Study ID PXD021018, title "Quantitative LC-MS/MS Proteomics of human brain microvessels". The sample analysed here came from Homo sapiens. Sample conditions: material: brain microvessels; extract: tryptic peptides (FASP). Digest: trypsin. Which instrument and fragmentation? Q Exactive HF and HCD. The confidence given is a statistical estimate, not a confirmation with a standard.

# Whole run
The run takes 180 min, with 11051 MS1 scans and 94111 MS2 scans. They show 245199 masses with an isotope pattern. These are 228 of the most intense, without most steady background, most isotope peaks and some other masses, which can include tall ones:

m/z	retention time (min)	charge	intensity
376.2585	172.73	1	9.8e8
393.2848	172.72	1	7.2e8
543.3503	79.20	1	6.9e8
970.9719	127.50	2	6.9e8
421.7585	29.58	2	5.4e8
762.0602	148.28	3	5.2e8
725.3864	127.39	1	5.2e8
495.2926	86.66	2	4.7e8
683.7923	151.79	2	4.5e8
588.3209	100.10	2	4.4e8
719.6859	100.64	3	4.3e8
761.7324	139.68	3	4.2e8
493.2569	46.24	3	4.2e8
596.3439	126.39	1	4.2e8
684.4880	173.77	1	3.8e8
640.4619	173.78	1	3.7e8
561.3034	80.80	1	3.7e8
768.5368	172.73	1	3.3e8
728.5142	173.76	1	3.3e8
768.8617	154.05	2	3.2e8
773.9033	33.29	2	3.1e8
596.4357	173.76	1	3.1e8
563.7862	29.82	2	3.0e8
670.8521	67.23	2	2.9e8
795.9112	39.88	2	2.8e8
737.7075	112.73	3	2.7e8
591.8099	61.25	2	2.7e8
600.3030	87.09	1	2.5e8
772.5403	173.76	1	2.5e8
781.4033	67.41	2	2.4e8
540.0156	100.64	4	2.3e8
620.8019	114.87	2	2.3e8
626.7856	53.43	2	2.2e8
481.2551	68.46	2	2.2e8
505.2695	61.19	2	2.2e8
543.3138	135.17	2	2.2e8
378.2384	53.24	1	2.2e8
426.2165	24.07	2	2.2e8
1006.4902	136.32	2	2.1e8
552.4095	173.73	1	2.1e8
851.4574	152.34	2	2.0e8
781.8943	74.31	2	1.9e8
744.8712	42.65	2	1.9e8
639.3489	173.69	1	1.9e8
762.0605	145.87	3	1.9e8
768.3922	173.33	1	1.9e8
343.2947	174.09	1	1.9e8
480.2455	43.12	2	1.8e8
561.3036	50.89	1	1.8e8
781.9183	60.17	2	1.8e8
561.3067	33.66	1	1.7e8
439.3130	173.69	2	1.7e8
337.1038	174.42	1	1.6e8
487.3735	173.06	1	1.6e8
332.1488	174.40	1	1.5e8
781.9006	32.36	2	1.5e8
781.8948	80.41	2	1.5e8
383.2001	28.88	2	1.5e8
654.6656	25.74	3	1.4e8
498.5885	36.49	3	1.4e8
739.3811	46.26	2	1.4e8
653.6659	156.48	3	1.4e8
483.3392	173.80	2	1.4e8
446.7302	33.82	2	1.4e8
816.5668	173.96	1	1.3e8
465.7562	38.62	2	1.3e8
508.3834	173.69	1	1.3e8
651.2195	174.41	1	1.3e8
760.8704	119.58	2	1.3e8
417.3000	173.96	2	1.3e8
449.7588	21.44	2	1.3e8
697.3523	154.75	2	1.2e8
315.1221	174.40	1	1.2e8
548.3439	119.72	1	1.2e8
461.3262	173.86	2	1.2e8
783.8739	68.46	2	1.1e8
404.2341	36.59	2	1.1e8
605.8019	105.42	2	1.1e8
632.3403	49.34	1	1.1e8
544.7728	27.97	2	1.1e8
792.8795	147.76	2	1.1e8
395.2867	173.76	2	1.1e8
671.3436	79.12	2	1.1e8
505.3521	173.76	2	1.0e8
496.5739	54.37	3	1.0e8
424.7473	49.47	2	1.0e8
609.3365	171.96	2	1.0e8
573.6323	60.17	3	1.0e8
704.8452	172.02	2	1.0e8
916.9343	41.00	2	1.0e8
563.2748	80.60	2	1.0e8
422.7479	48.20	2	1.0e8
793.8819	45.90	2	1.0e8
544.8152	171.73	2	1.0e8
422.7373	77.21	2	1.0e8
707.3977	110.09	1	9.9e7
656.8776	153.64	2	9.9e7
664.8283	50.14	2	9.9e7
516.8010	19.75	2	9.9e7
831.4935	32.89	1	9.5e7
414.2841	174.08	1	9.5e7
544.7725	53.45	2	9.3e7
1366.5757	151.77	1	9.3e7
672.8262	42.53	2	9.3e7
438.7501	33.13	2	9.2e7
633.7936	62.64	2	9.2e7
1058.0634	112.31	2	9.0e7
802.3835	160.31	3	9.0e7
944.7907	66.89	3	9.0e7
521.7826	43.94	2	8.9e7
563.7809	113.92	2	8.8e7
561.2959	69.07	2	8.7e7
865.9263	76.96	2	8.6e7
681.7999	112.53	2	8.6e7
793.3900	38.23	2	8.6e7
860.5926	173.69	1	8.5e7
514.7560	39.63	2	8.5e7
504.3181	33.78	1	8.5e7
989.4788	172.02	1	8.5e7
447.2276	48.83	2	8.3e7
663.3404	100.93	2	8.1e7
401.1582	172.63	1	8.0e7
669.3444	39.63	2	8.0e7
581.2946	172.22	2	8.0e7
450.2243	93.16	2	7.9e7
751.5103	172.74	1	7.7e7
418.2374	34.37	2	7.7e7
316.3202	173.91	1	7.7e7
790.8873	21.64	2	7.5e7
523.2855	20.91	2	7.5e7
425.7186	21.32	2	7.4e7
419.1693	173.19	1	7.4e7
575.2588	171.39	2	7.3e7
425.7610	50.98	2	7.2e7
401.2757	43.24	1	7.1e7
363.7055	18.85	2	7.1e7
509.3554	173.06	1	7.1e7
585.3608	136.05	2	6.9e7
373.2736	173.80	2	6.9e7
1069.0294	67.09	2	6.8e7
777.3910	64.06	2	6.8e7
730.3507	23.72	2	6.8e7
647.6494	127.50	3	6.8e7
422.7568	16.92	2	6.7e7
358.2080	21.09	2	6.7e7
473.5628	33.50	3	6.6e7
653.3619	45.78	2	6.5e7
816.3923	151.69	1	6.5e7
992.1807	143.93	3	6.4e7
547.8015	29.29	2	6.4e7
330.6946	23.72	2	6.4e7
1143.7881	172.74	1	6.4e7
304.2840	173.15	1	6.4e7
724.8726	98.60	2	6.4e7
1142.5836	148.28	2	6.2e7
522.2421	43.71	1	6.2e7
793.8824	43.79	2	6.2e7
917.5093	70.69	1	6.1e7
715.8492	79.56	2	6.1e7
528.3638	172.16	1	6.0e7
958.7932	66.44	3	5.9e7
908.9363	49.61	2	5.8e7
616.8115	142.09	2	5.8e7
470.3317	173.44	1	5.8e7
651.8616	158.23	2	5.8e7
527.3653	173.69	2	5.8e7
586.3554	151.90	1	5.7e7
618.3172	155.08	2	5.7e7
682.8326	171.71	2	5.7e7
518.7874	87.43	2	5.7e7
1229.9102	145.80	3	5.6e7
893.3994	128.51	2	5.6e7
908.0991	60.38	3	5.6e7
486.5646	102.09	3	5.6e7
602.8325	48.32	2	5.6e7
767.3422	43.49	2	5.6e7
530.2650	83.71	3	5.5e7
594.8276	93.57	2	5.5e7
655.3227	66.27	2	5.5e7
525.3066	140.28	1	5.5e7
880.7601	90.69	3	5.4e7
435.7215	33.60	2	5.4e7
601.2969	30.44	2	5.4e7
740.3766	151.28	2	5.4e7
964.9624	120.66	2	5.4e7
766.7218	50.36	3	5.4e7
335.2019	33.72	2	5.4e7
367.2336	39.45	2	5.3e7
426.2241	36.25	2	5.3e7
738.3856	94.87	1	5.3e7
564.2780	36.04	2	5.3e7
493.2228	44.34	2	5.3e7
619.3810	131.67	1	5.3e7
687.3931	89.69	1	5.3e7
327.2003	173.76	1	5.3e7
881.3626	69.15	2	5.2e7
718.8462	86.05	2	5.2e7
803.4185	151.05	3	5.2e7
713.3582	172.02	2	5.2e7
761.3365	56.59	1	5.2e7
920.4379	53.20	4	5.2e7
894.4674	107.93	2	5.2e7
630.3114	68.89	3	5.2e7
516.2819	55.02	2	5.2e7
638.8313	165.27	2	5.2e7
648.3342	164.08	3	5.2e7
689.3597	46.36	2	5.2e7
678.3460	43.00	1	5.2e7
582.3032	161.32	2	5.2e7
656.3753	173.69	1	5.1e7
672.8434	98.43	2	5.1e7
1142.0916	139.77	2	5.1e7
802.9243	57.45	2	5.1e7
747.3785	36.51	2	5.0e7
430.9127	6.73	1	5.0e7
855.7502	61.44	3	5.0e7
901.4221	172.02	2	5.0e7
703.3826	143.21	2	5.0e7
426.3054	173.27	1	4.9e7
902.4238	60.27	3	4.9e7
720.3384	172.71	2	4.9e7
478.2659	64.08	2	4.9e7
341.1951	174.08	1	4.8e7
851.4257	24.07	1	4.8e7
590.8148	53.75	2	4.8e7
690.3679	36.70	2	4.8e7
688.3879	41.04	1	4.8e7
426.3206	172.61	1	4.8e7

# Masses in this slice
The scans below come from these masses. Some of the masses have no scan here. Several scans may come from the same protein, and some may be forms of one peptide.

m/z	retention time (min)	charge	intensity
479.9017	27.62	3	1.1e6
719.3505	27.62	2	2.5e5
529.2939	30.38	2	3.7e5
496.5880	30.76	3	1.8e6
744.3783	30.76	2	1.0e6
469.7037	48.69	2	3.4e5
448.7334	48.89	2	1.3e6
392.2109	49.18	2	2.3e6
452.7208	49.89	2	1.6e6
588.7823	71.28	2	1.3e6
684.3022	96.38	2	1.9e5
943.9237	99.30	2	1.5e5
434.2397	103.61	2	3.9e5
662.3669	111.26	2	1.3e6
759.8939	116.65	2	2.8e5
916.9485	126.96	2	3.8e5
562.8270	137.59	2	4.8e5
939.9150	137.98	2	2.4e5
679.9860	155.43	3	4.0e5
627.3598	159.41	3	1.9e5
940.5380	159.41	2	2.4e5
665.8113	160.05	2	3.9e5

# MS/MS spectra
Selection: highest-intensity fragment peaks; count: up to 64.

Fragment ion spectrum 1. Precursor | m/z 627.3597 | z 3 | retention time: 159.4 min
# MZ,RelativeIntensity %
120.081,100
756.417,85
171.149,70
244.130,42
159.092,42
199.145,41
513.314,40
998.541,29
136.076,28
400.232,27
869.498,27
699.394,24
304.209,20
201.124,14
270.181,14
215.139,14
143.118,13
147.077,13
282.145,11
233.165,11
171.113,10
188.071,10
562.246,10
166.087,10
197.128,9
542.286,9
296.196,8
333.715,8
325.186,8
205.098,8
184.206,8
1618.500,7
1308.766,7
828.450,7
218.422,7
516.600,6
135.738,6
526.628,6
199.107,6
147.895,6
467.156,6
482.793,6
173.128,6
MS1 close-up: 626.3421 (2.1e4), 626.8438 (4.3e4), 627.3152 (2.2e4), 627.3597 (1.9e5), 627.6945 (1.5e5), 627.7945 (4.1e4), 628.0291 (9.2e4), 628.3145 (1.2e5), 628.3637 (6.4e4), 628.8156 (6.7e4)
Identified fragments:
internal VA-28: 143.118
y1: 147.077
immonium W: 159.092
internal VA: 171.113
a2: 171.149
internal VT-28: 173.128
internal TL-18: 197.128
internal TP: 199.107
b2: 199.145
internal VT: 201.124
internal TL: 215.139
y2: 244.130
b3: 270.181
y3: 400.232
y4: 513.314
internal PTTLE: 542.286
y5: 699.394
y6: 756.417
y7: 869.498
y8: 998.541
Suggested sequence: VVAVTPTTLELGWLRPQ (confidence 0.99)
Protein: Tenascin-X (TNXB, P22105)

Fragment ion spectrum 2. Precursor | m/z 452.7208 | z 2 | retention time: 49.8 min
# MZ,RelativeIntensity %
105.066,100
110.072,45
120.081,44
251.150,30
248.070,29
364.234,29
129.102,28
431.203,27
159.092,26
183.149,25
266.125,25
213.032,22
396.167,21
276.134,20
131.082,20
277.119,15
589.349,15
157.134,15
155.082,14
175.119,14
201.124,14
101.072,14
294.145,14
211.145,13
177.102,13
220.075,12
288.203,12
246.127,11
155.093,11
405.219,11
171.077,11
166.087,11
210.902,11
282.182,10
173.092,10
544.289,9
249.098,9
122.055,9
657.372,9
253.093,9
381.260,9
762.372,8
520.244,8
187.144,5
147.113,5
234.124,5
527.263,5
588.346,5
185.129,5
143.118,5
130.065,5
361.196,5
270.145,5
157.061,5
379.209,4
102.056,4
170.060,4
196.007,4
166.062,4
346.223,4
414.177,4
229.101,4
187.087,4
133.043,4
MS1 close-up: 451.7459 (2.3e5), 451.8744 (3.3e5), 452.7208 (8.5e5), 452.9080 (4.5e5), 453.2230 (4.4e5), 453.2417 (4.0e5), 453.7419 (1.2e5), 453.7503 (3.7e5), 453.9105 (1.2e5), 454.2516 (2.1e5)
Identified fragments:
immonium Q: 101.072
immonium H: 110.072
immonium F: 120.081
immonium C(cam): 133.043
y1: 166.087
a2: 220.075
b2: 248.070
y2-18: 276.134
y2-17: 277.119
y2: 294.145
internal LLH: 364.234
internal LHQ: 379.209
y3-17: 414.177
y3: 431.203
y4-17: 527.263
y4: 544.289
y5: 657.372
Suggested sequence: SC[Carbamidomethyl]LLHQF (confidence 0.99)
Protein: Ras-related protein Rab-14 (RAB14, P61106) (or a close relative)

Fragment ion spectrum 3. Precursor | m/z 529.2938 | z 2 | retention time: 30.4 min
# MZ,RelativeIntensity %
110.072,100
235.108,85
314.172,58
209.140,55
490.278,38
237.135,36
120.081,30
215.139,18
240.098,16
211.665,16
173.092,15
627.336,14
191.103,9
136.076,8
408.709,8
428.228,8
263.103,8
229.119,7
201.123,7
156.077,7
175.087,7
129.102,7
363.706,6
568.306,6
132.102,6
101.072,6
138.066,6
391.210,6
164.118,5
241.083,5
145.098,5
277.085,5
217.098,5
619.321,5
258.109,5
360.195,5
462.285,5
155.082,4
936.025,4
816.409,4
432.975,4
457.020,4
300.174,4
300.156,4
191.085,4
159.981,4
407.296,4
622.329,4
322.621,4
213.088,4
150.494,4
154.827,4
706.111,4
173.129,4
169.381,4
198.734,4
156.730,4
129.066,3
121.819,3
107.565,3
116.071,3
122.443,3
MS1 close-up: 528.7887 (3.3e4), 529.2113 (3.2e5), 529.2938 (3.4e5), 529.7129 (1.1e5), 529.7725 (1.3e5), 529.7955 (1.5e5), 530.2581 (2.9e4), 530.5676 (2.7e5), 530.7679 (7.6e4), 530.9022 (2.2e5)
Identified fragments:
immonium H: 110.072
y1: 132.102
internal GP: 155.082
internal VE-28: 201.123
a2: 209.140
internal VE: 229.119
b2: 237.135
internal VEA: 300.156
b6^2+: 314.172
b7^2+: 363.706
b4: 391.210
b8^2+: 428.228
a5: 462.285
b5: 490.278
y5: 568.306
b6: 627.336
Suggested sequence: HVGPVHVEAL (confidence 0.98)
Protein: Tenascin-X (TNXB, P22105)

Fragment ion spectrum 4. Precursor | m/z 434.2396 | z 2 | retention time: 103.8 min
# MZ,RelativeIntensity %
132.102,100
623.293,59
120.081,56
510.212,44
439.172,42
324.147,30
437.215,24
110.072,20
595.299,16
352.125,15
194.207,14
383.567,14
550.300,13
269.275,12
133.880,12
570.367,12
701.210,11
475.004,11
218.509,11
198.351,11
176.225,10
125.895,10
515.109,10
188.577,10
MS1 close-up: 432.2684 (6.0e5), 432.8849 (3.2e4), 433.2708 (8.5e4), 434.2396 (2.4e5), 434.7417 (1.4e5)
Identified fragments:
immonium H: 110.072
y1: 132.102
b2: 324.147
internal HDAL: 437.215
b3: 439.172
b4: 510.212
a5: 595.299
b5: 623.293
Suggested sequence: WHDALLL (confidence 0.98)
Protein: C-type mannose receptor 2 (MRC2, Q9UBG0)

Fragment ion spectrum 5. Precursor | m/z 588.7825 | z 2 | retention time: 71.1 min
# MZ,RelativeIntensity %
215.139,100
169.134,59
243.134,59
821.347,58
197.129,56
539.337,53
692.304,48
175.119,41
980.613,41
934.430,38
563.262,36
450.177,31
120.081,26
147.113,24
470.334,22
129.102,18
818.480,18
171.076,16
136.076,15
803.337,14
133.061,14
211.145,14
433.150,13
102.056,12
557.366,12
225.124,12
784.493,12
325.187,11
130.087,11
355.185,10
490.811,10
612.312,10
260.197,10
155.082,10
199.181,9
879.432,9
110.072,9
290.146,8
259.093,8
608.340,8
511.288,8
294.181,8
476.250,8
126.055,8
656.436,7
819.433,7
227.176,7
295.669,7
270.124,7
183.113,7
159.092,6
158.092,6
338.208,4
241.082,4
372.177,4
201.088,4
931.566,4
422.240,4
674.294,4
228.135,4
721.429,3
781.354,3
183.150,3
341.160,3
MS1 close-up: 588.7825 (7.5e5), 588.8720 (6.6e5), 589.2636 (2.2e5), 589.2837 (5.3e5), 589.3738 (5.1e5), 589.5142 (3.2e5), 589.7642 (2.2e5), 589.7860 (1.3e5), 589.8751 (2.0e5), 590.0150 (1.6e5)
Identified fragments:
a1: 102.056
y1-17: 158.092
y1: 175.119
internal LL-28: 199.181
a2: 215.139
b2-18: 225.124
internal LL: 227.176
internal EE-18: 241.082
b2: 243.134
internal EE: 259.093
y2: 290.146
b3-18: 338.208
internal LEE: 372.177
y3-17: 433.150
y3: 450.177
y4: 563.262
y5-18: 674.294
y5: 692.304
y6-18: 803.337
y6: 821.347
y7: 934.430
Suggested sequence: ELLEEIC[Carbamidomethyl]DR (confidence 0.99)
Protein: Protein canopy homolog 2 (CNPY2, Q9Y2B0)

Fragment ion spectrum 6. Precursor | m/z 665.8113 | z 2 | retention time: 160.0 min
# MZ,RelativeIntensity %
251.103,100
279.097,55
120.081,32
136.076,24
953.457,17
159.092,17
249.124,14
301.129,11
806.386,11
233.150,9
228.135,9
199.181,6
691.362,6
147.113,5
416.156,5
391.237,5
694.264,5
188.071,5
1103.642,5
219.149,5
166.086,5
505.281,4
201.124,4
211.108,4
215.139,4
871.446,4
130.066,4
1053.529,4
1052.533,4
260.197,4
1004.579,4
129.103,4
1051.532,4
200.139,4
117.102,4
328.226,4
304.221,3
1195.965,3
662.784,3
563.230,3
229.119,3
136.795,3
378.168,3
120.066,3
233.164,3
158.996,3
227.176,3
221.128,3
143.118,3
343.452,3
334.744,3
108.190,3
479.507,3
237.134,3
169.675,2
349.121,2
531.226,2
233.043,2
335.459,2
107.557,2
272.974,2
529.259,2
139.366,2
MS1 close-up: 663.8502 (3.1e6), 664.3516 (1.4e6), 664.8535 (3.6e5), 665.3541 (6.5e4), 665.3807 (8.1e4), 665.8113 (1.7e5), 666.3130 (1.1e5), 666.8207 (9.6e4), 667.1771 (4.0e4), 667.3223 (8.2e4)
Identified fragments:
immonium F: 120.081
y1-18: 129.103
immonium Y: 136.076
y1: 147.113
immonium W: 159.092
a2: 251.103
y2: 260.197
b2: 279.097
internal WN: 301.129
b3: 378.168
y3: 391.237
internal DWN: 416.156
y4: 505.281
internal FDWN: 563.230
y5: 691.362
y6: 806.386
y7: 953.457
y8: 1052.533
y8 13C: 1053.529
Suggested sequence: DYVFDWNMLK (confidence 0.99)
Protein: Casein kinase I isoform delta (CSNK1D, P48730) (or a close relative)

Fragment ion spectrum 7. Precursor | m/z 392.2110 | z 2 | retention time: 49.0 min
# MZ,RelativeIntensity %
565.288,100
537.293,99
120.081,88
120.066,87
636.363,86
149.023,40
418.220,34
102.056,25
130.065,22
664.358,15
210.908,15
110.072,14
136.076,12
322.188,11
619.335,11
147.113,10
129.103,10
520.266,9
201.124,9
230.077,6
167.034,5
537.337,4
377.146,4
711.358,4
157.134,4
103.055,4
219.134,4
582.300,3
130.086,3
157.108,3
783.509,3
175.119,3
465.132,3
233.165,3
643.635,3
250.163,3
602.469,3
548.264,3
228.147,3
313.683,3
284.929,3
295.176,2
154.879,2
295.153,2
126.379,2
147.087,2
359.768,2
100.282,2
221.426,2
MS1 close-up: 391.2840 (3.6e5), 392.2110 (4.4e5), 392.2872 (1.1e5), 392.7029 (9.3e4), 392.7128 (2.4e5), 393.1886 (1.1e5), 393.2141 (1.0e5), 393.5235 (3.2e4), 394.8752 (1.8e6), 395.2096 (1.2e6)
Identified fragments:
y1-18: 102.056
y1: 120.066
immonium F: 120.081
y2-18: 201.124
y2: 219.134
b4: 418.220
a5: 537.293
b5-17: 548.264
b5: 565.288
a6: 636.363
b6: 664.358
Suggested sequence: RGFGFVT (confidence 0.80)
Protein: Heterogeneous nuclear ribonucleoproteins A2/B1 (HNRNPA2B1, P22626) (or a close relative), if the peptide is right

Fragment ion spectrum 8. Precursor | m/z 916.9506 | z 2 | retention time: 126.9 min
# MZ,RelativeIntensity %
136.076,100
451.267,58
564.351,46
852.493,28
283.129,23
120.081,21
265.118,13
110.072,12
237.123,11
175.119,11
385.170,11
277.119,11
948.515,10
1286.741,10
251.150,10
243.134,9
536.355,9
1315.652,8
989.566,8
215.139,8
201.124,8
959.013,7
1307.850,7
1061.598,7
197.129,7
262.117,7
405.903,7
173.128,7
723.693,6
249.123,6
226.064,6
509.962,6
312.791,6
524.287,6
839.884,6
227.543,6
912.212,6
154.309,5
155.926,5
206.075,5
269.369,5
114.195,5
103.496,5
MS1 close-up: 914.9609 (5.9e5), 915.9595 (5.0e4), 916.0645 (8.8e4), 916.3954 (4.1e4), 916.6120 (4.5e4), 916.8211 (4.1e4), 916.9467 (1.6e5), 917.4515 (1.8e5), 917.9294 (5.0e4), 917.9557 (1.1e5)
Identified fragments:
immonium H: 110.072
immonium Y: 136.076
a2: 173.128
b2: 201.124
internal EL-28: 215.139
internal EL: 243.134
internal LH: 251.150
y2-18: 265.118
y2: 283.129
internal PSAE: 385.170
b4: 451.267
a5: 536.355
b5: 564.351
b9: 948.515
b10: 1061.598
Suggested sequence: SILHIPSAELEDSGTYT (confidence 0.90)
Protein: Platelet-derived growth factor receptor beta (PDGFRB, P09619)

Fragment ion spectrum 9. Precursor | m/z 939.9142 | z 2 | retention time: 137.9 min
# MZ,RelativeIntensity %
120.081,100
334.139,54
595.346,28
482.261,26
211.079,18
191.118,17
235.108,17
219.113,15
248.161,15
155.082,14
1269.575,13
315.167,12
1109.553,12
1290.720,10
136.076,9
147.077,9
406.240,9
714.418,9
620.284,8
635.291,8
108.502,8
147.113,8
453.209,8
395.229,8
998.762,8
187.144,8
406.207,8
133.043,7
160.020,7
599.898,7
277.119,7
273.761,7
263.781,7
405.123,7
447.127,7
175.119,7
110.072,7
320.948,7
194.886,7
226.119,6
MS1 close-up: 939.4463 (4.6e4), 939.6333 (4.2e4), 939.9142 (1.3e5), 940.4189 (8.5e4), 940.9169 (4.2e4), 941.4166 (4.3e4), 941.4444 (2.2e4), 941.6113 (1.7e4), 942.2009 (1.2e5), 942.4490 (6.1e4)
Identified fragments:
immonium F: 120.081
immonium C(cam): 133.043
y1: 147.113
a2: 191.118
b2: 219.113
internal SF: 235.108
y2: 248.161
internal FE: 277.119
b3: 334.139
y3: 395.229
internal C[Carbamidomethyl]GND: 447.127
y4: 482.261
y5: 595.346
y11^2+: 635.291
y10: 1109.553
y11: 1269.575
Suggested sequence: FADFEC[Carbamidomethyl]GNDVELSFTK (confidence 0.99)
Protein: Heterogeneous nuclear ribonucleoprotein U-like protein 1 (HNRNPUL1, Q9BUJ2)

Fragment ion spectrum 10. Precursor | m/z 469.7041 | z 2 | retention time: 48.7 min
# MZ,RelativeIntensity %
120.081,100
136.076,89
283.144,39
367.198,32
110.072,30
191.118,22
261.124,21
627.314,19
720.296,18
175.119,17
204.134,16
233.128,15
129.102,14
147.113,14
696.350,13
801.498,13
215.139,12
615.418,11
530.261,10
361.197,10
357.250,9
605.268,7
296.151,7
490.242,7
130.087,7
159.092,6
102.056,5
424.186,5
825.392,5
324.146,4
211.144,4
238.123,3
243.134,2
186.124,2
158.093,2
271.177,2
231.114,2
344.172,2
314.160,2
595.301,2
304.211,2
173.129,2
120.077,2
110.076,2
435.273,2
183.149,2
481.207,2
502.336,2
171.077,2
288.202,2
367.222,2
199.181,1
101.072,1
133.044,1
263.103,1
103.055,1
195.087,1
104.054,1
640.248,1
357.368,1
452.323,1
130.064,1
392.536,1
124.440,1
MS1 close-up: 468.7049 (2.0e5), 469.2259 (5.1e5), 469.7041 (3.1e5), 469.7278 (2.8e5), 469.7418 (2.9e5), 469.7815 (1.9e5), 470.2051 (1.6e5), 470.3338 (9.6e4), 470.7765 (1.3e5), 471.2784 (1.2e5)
Identified fragments:
immonium E: 102.056
immonium F: 120.081
y1-17: 158.093
immonium W: 159.092
y1: 175.119
a2: 191.118
y2-17: 344.172
y2: 361.197
y3: 490.242
y4: 605.268
y5: 720.296
Suggested sequence: AFDDEWR (confidence 0.85)
Protein: Myeloid leukemia factor 2 (MLF2, Q15773)

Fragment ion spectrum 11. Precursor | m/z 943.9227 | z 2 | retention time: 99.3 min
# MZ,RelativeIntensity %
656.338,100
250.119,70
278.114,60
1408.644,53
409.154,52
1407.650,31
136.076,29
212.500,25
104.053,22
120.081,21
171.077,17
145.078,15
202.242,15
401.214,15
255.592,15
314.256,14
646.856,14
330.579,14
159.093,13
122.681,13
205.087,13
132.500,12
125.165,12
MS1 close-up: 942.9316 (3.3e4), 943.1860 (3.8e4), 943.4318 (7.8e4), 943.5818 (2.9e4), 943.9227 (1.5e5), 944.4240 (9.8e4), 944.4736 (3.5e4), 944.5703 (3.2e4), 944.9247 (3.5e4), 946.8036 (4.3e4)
Identified fragments:
immonium M: 104.053
immonium Y: 136.076
a2: 250.119
b2: 278.114
y3: 401.214
b3: 409.154
y6: 656.338
y12: 1407.650
y12 13C: 1408.644
Suggested sequence: NYMAPYDNYVPSAPER (confidence 0.90)
Protein: Platelet-derived growth factor receptor beta (PDGFRB, P09619)

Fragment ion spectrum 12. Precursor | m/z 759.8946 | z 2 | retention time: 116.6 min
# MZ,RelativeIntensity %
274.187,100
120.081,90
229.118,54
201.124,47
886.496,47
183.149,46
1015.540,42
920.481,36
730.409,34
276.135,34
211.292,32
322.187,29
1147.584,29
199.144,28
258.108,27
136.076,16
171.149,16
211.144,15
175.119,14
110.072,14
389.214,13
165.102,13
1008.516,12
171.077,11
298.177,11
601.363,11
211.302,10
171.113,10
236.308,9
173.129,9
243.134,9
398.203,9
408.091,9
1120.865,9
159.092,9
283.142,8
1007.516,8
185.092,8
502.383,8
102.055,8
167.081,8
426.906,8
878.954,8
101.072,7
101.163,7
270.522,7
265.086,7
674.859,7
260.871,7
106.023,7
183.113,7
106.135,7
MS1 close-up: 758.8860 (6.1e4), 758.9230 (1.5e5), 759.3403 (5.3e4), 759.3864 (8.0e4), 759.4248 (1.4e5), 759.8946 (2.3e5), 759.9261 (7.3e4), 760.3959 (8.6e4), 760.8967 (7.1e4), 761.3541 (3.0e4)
Identified fragments:
immonium Q: 101.072
immonium E: 102.055
immonium F: 120.081
y1: 175.119
a2: 201.124
b2: 229.118
internal EL: 243.134
internal QE: 258.108
y2: 274.187
internal FQ: 276.135
y3: 389.214
y5: 601.363
y6: 730.409
y8: 886.496
y9: 1015.540
Suggested sequence: VEFQEGVELVDVR (confidence 0.99)
Protein: Integrin beta-4 (ITGB4, P16144)

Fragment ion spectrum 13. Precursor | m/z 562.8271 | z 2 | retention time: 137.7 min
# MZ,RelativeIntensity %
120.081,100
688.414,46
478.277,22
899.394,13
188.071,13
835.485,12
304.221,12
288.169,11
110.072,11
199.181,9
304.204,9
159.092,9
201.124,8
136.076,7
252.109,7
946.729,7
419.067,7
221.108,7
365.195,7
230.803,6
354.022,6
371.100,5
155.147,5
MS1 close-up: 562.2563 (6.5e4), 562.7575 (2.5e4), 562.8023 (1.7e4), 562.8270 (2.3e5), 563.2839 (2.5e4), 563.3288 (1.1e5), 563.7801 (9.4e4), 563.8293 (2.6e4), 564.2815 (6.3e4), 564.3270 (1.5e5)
Identified fragments:
immonium H: 110.072
immonium F: 120.081
y2-18: 201.124
b2: 252.109
b5^2+: 288.169
b3: 365.195
b4: 478.277
b6: 688.414
b7: 835.485
Suggested sequence: HNIIPIFAVT (confidence 0.99)
Protein: Integrin beta-4 (ITGB4, P16144)

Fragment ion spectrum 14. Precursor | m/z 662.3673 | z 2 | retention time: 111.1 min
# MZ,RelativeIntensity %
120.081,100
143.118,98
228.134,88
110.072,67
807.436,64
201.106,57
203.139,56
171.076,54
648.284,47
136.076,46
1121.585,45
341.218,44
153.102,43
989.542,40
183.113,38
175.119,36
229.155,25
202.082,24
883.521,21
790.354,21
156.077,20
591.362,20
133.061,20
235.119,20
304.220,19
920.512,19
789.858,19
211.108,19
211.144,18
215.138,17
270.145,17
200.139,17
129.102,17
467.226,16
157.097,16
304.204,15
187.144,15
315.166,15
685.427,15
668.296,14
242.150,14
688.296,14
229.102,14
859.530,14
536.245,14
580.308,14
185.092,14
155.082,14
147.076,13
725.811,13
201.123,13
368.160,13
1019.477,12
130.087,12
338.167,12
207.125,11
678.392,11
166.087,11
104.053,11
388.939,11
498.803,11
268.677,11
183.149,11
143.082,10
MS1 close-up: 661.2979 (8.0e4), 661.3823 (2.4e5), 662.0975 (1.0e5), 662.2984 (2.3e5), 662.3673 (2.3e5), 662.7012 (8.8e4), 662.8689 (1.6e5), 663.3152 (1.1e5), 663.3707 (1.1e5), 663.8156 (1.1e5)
Identified fragments:
immonium H: 110.072
a2: 200.139
y2: 203.139
b2-17: 211.108
b2: 228.134
internal ISN: 315.166
b3: 341.218
internal IHSE: 467.226
b5: 591.362
b6: 678.392
b7: 807.436
b8: 920.512
b9-18: 989.542
b10: 1121.585
Suggested sequence: LNLIHSEISNLA (confidence 0.99)
Protein: Isoform 2 of Core histone macro-H2A.1 (MACROH2A1, O75367-1)

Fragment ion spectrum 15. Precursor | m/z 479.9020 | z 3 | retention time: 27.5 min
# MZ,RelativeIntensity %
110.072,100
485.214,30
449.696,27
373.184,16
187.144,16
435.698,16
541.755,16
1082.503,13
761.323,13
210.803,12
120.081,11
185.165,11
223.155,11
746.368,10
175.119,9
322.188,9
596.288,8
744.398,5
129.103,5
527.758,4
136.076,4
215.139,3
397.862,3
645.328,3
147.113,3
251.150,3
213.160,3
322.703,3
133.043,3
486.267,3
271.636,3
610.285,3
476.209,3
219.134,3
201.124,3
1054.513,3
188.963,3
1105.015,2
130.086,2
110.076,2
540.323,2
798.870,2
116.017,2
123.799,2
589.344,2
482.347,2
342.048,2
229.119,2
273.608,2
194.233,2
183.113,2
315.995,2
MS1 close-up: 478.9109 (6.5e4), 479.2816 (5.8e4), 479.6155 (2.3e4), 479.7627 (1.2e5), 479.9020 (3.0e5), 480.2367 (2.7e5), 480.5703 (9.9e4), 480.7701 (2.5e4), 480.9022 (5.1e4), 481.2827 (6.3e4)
Identified fragments:
immonium H: 110.072
immonium C(cam): 133.043
y2-18: 201.124
y2: 219.134
internal LH-28: 223.155
internal DL: 229.119
internal LH: 251.150
internal HAL: 322.188
b3: 373.184
b7^2+: 449.696
b8-18^2+: 476.209
b8^2+: 485.214
b4: 486.267
b9^2+: 541.755
b10^2+: 610.285
b6: 761.323
a9: 1054.513
b9: 1082.503
Suggested sequence: RTDLC[Carbamidomethyl]DHALHIS (confidence 0.99)
Protein: Protein canopy homolog 2 (CNPY2, Q9Y2B0)

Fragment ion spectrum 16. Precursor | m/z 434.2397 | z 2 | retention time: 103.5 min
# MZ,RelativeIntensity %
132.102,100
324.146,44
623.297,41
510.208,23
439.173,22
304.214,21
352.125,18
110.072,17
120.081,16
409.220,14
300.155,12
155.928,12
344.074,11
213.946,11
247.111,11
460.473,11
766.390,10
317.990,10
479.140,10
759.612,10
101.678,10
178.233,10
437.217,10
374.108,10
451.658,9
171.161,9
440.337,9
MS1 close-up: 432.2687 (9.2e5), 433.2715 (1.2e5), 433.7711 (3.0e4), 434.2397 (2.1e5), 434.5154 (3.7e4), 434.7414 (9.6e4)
The same precursor as scan 4 and at about the same time. The peaks in common include that scan's b2, b3, b4, b5 and y1.
Identified fragments:
immonium H: 110.072
y1: 132.102
internal DAL: 300.155
b2: 324.146
internal HDAL: 437.217
b3: 439.173
b4: 510.208
b5: 623.297
Suggested sequence: WHDALLL (confidence 0.98)
Protein: C-type mannose receptor 2 (MRC2, Q9UBG0)

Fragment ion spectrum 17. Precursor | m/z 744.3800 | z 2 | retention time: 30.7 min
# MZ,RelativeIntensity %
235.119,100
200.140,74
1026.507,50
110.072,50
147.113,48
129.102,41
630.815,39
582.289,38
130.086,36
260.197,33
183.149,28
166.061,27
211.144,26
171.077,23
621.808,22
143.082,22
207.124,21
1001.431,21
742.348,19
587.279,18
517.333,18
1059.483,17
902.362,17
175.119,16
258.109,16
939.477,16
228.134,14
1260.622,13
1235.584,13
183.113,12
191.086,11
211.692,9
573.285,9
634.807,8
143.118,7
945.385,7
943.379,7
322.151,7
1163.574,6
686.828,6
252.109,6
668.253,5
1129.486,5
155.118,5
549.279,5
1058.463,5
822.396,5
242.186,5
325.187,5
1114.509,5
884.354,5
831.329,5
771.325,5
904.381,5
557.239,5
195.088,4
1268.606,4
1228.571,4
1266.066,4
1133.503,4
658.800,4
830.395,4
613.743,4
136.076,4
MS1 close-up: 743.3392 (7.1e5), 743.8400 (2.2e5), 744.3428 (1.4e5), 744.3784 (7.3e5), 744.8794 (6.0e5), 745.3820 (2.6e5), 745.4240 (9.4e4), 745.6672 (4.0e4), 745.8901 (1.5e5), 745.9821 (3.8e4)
Identified fragments:
immonium H: 110.072
y1-18: 129.102
y1-17: 130.086
immonium Y: 136.076
y1: 147.113
internal LP-28: 183.149
a2: 200.140
internal PH-28: 207.124
internal LP: 211.144
b2: 228.134
internal PH: 235.119
y2-18: 242.186
y2: 260.197
internal PHS: 322.151
b3: 325.187
y5: 517.333
b5: 549.279
y11-18^2+: 573.285
y11^2+: 582.289
y12-18^2+: 621.808
y12^2+: 630.815
y9: 939.477
y10: 1026.507
b10: 1058.463
b11: 1129.486
y11: 1163.574
b12: 1228.571
y12: 1260.622
Suggested sequence: NLPHSGYSDSAVLK (confidence 0.99)
Protein: Matrin-3 (MATR3, P43243)

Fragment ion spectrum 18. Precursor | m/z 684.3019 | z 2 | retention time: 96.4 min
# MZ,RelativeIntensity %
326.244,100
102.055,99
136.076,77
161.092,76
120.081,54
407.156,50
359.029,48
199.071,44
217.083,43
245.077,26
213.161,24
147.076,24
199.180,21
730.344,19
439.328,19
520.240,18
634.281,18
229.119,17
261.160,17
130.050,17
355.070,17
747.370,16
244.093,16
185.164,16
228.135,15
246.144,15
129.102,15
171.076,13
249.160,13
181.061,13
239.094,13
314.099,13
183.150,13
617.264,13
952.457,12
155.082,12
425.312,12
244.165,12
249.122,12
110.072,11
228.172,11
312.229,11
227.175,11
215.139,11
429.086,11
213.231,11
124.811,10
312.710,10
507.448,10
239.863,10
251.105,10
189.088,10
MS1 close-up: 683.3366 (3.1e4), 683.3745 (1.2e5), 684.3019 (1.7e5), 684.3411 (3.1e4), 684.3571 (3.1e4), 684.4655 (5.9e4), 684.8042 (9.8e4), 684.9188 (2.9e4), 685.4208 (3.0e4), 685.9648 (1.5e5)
Identified fragments:
immonium E: 102.055
immonium Y: 136.076
y2: 161.092
b2: 244.093
b3: 407.156
b4: 520.240
b5: 634.281
b6-17: 730.344
b6: 747.370
Suggested sequence: QDYINLDESEAA (confidence 0.99)
Protein: Myeloid leukemia factor 2 (MLF2, Q15773)

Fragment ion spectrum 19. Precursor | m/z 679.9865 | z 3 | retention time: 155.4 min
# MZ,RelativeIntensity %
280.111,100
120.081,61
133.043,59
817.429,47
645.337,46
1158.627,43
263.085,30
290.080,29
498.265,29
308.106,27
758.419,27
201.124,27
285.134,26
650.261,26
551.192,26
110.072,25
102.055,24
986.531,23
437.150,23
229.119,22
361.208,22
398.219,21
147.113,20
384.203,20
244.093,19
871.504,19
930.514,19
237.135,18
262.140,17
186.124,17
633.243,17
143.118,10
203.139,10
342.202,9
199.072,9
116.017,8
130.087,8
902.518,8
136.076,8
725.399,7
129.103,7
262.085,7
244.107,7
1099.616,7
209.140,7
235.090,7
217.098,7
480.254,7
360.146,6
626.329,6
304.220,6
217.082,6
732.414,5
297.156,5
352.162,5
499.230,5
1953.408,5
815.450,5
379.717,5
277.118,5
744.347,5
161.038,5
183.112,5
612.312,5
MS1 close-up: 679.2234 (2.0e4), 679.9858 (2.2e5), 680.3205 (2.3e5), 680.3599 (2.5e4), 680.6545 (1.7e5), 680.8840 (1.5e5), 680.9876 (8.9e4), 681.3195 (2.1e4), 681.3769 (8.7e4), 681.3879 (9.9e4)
Identified fragments:
immonium E: 102.055
immonium H: 110.072
immonium F: 120.081
y1-18: 129.103
y1-17: 130.087
a1: 133.043
y1: 147.113
internal LD-28: 201.124
internal HV-28: 209.140
internal LD: 229.119
internal HV: 237.135
internal EN: 244.093
internal C[Carbamidomethyl]E-28: 262.085
y2: 262.140
internal FE: 277.118
a2: 280.111
internal FH: 285.134
internal C[Carbamidomethyl]E: 290.080
b2: 308.106
internal LDL: 342.202
internal HVD: 352.162
y3: 361.208
y6^2+: 379.717
internal FHV: 384.203
internal IFH: 398.219
b3: 437.150
y4-18: 480.254
y4: 498.265
internal FHVD: 499.230
b4: 551.192
y5: 645.337
b5: 650.261
y6: 758.419
y7: 871.504
y8: 986.531
y9: 1099.616
Suggested sequence: C[Carbamidomethyl]FENVC[Carbamidomethyl]ELDLIFHVDK (confidence 0.99)
Protein: AP-3 complex subunit sigma-1 (AP3S1, Q92572)

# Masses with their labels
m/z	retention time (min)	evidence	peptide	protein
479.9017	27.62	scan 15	RTDLC[Carbamidomethyl]DHALHIS	CNPY2
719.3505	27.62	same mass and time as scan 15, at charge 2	RTDLC[Carbamidomethyl]DHALHIS	CNPY2
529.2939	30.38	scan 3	HVGPVHVEAL	TNXB
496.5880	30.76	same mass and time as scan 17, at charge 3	NLPHSGYSDSAVLK	MATR3
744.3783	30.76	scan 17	NLPHSGYSDSAVLK	MATR3
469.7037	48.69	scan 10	AFDDEWR	MLF2
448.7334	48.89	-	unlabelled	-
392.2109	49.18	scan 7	RGFGFVT (uncertain)	HNRNPA2B1 (or a close relative), if the peptide is right
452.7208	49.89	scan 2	SC[Carbamidomethyl]LLHQF	RAB14 (or a close relative)
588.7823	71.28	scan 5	ELLEEIC[Carbamidomethyl]DR	CNPY2
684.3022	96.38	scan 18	QDYINLDESEAA	MLF2
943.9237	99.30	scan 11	NYMAPYDNYVPSAPER	PDGFRB
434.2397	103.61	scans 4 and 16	WHDALLL	MRC2
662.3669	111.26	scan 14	LNLIHSEISNLA	MACROH2A1
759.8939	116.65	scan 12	VEFQEGVELVDVR	ITGB4
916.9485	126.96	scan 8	SILHIPSAELEDSGTYT	PDGFRB
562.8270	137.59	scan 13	HNIIPIFAVT	ITGB4
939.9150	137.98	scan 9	FADFEC[Carbamidomethyl]GNDVELSFTK	HNRNPUL1
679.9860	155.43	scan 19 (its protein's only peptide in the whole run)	C[Carbamidomethyl]FENVC[Carbamidomethyl]ELDLIFHVDK	AP3S1 (rests on one peptide)
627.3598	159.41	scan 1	VVAVTPTTLELGWLRPQ	TNXB
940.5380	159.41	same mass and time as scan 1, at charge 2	VVAVTPTTLELGWLRPQ	TNXB
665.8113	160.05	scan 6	DYVFDWNMLK	CSNK1D (or a close relative)

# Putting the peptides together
- Scans 1 and 3: 2 peptides of Tenascin-X (TNXB, P22105). These scans cover residues 848-864 and 1957-1966 of its 4244 residues.
- Scans 5 and 15: 2 peptides of Protein canopy homolog 2 (CNPY2, Q9Y2B0). These scans cover residues 80-88 and 167-178 of its 182 residues.
- Scans 8 and 11: 2 peptides of Platelet-derived growth factor receptor beta (PDGFRB, P09619). These scans cover residues 274-290 and 770-785 of its 1106 residues.
- Scans 10 and 18: 2 peptides of Myeloid leukemia factor 2 (MLF2, Q15773). These scans cover residues 179-197 of its 248 residues.
- Scans 12 and 13: 2 peptides of Integrin beta-4 (ITGB4, P16144). These scans cover residues 317-326 and 933-945 of its 1822 residues.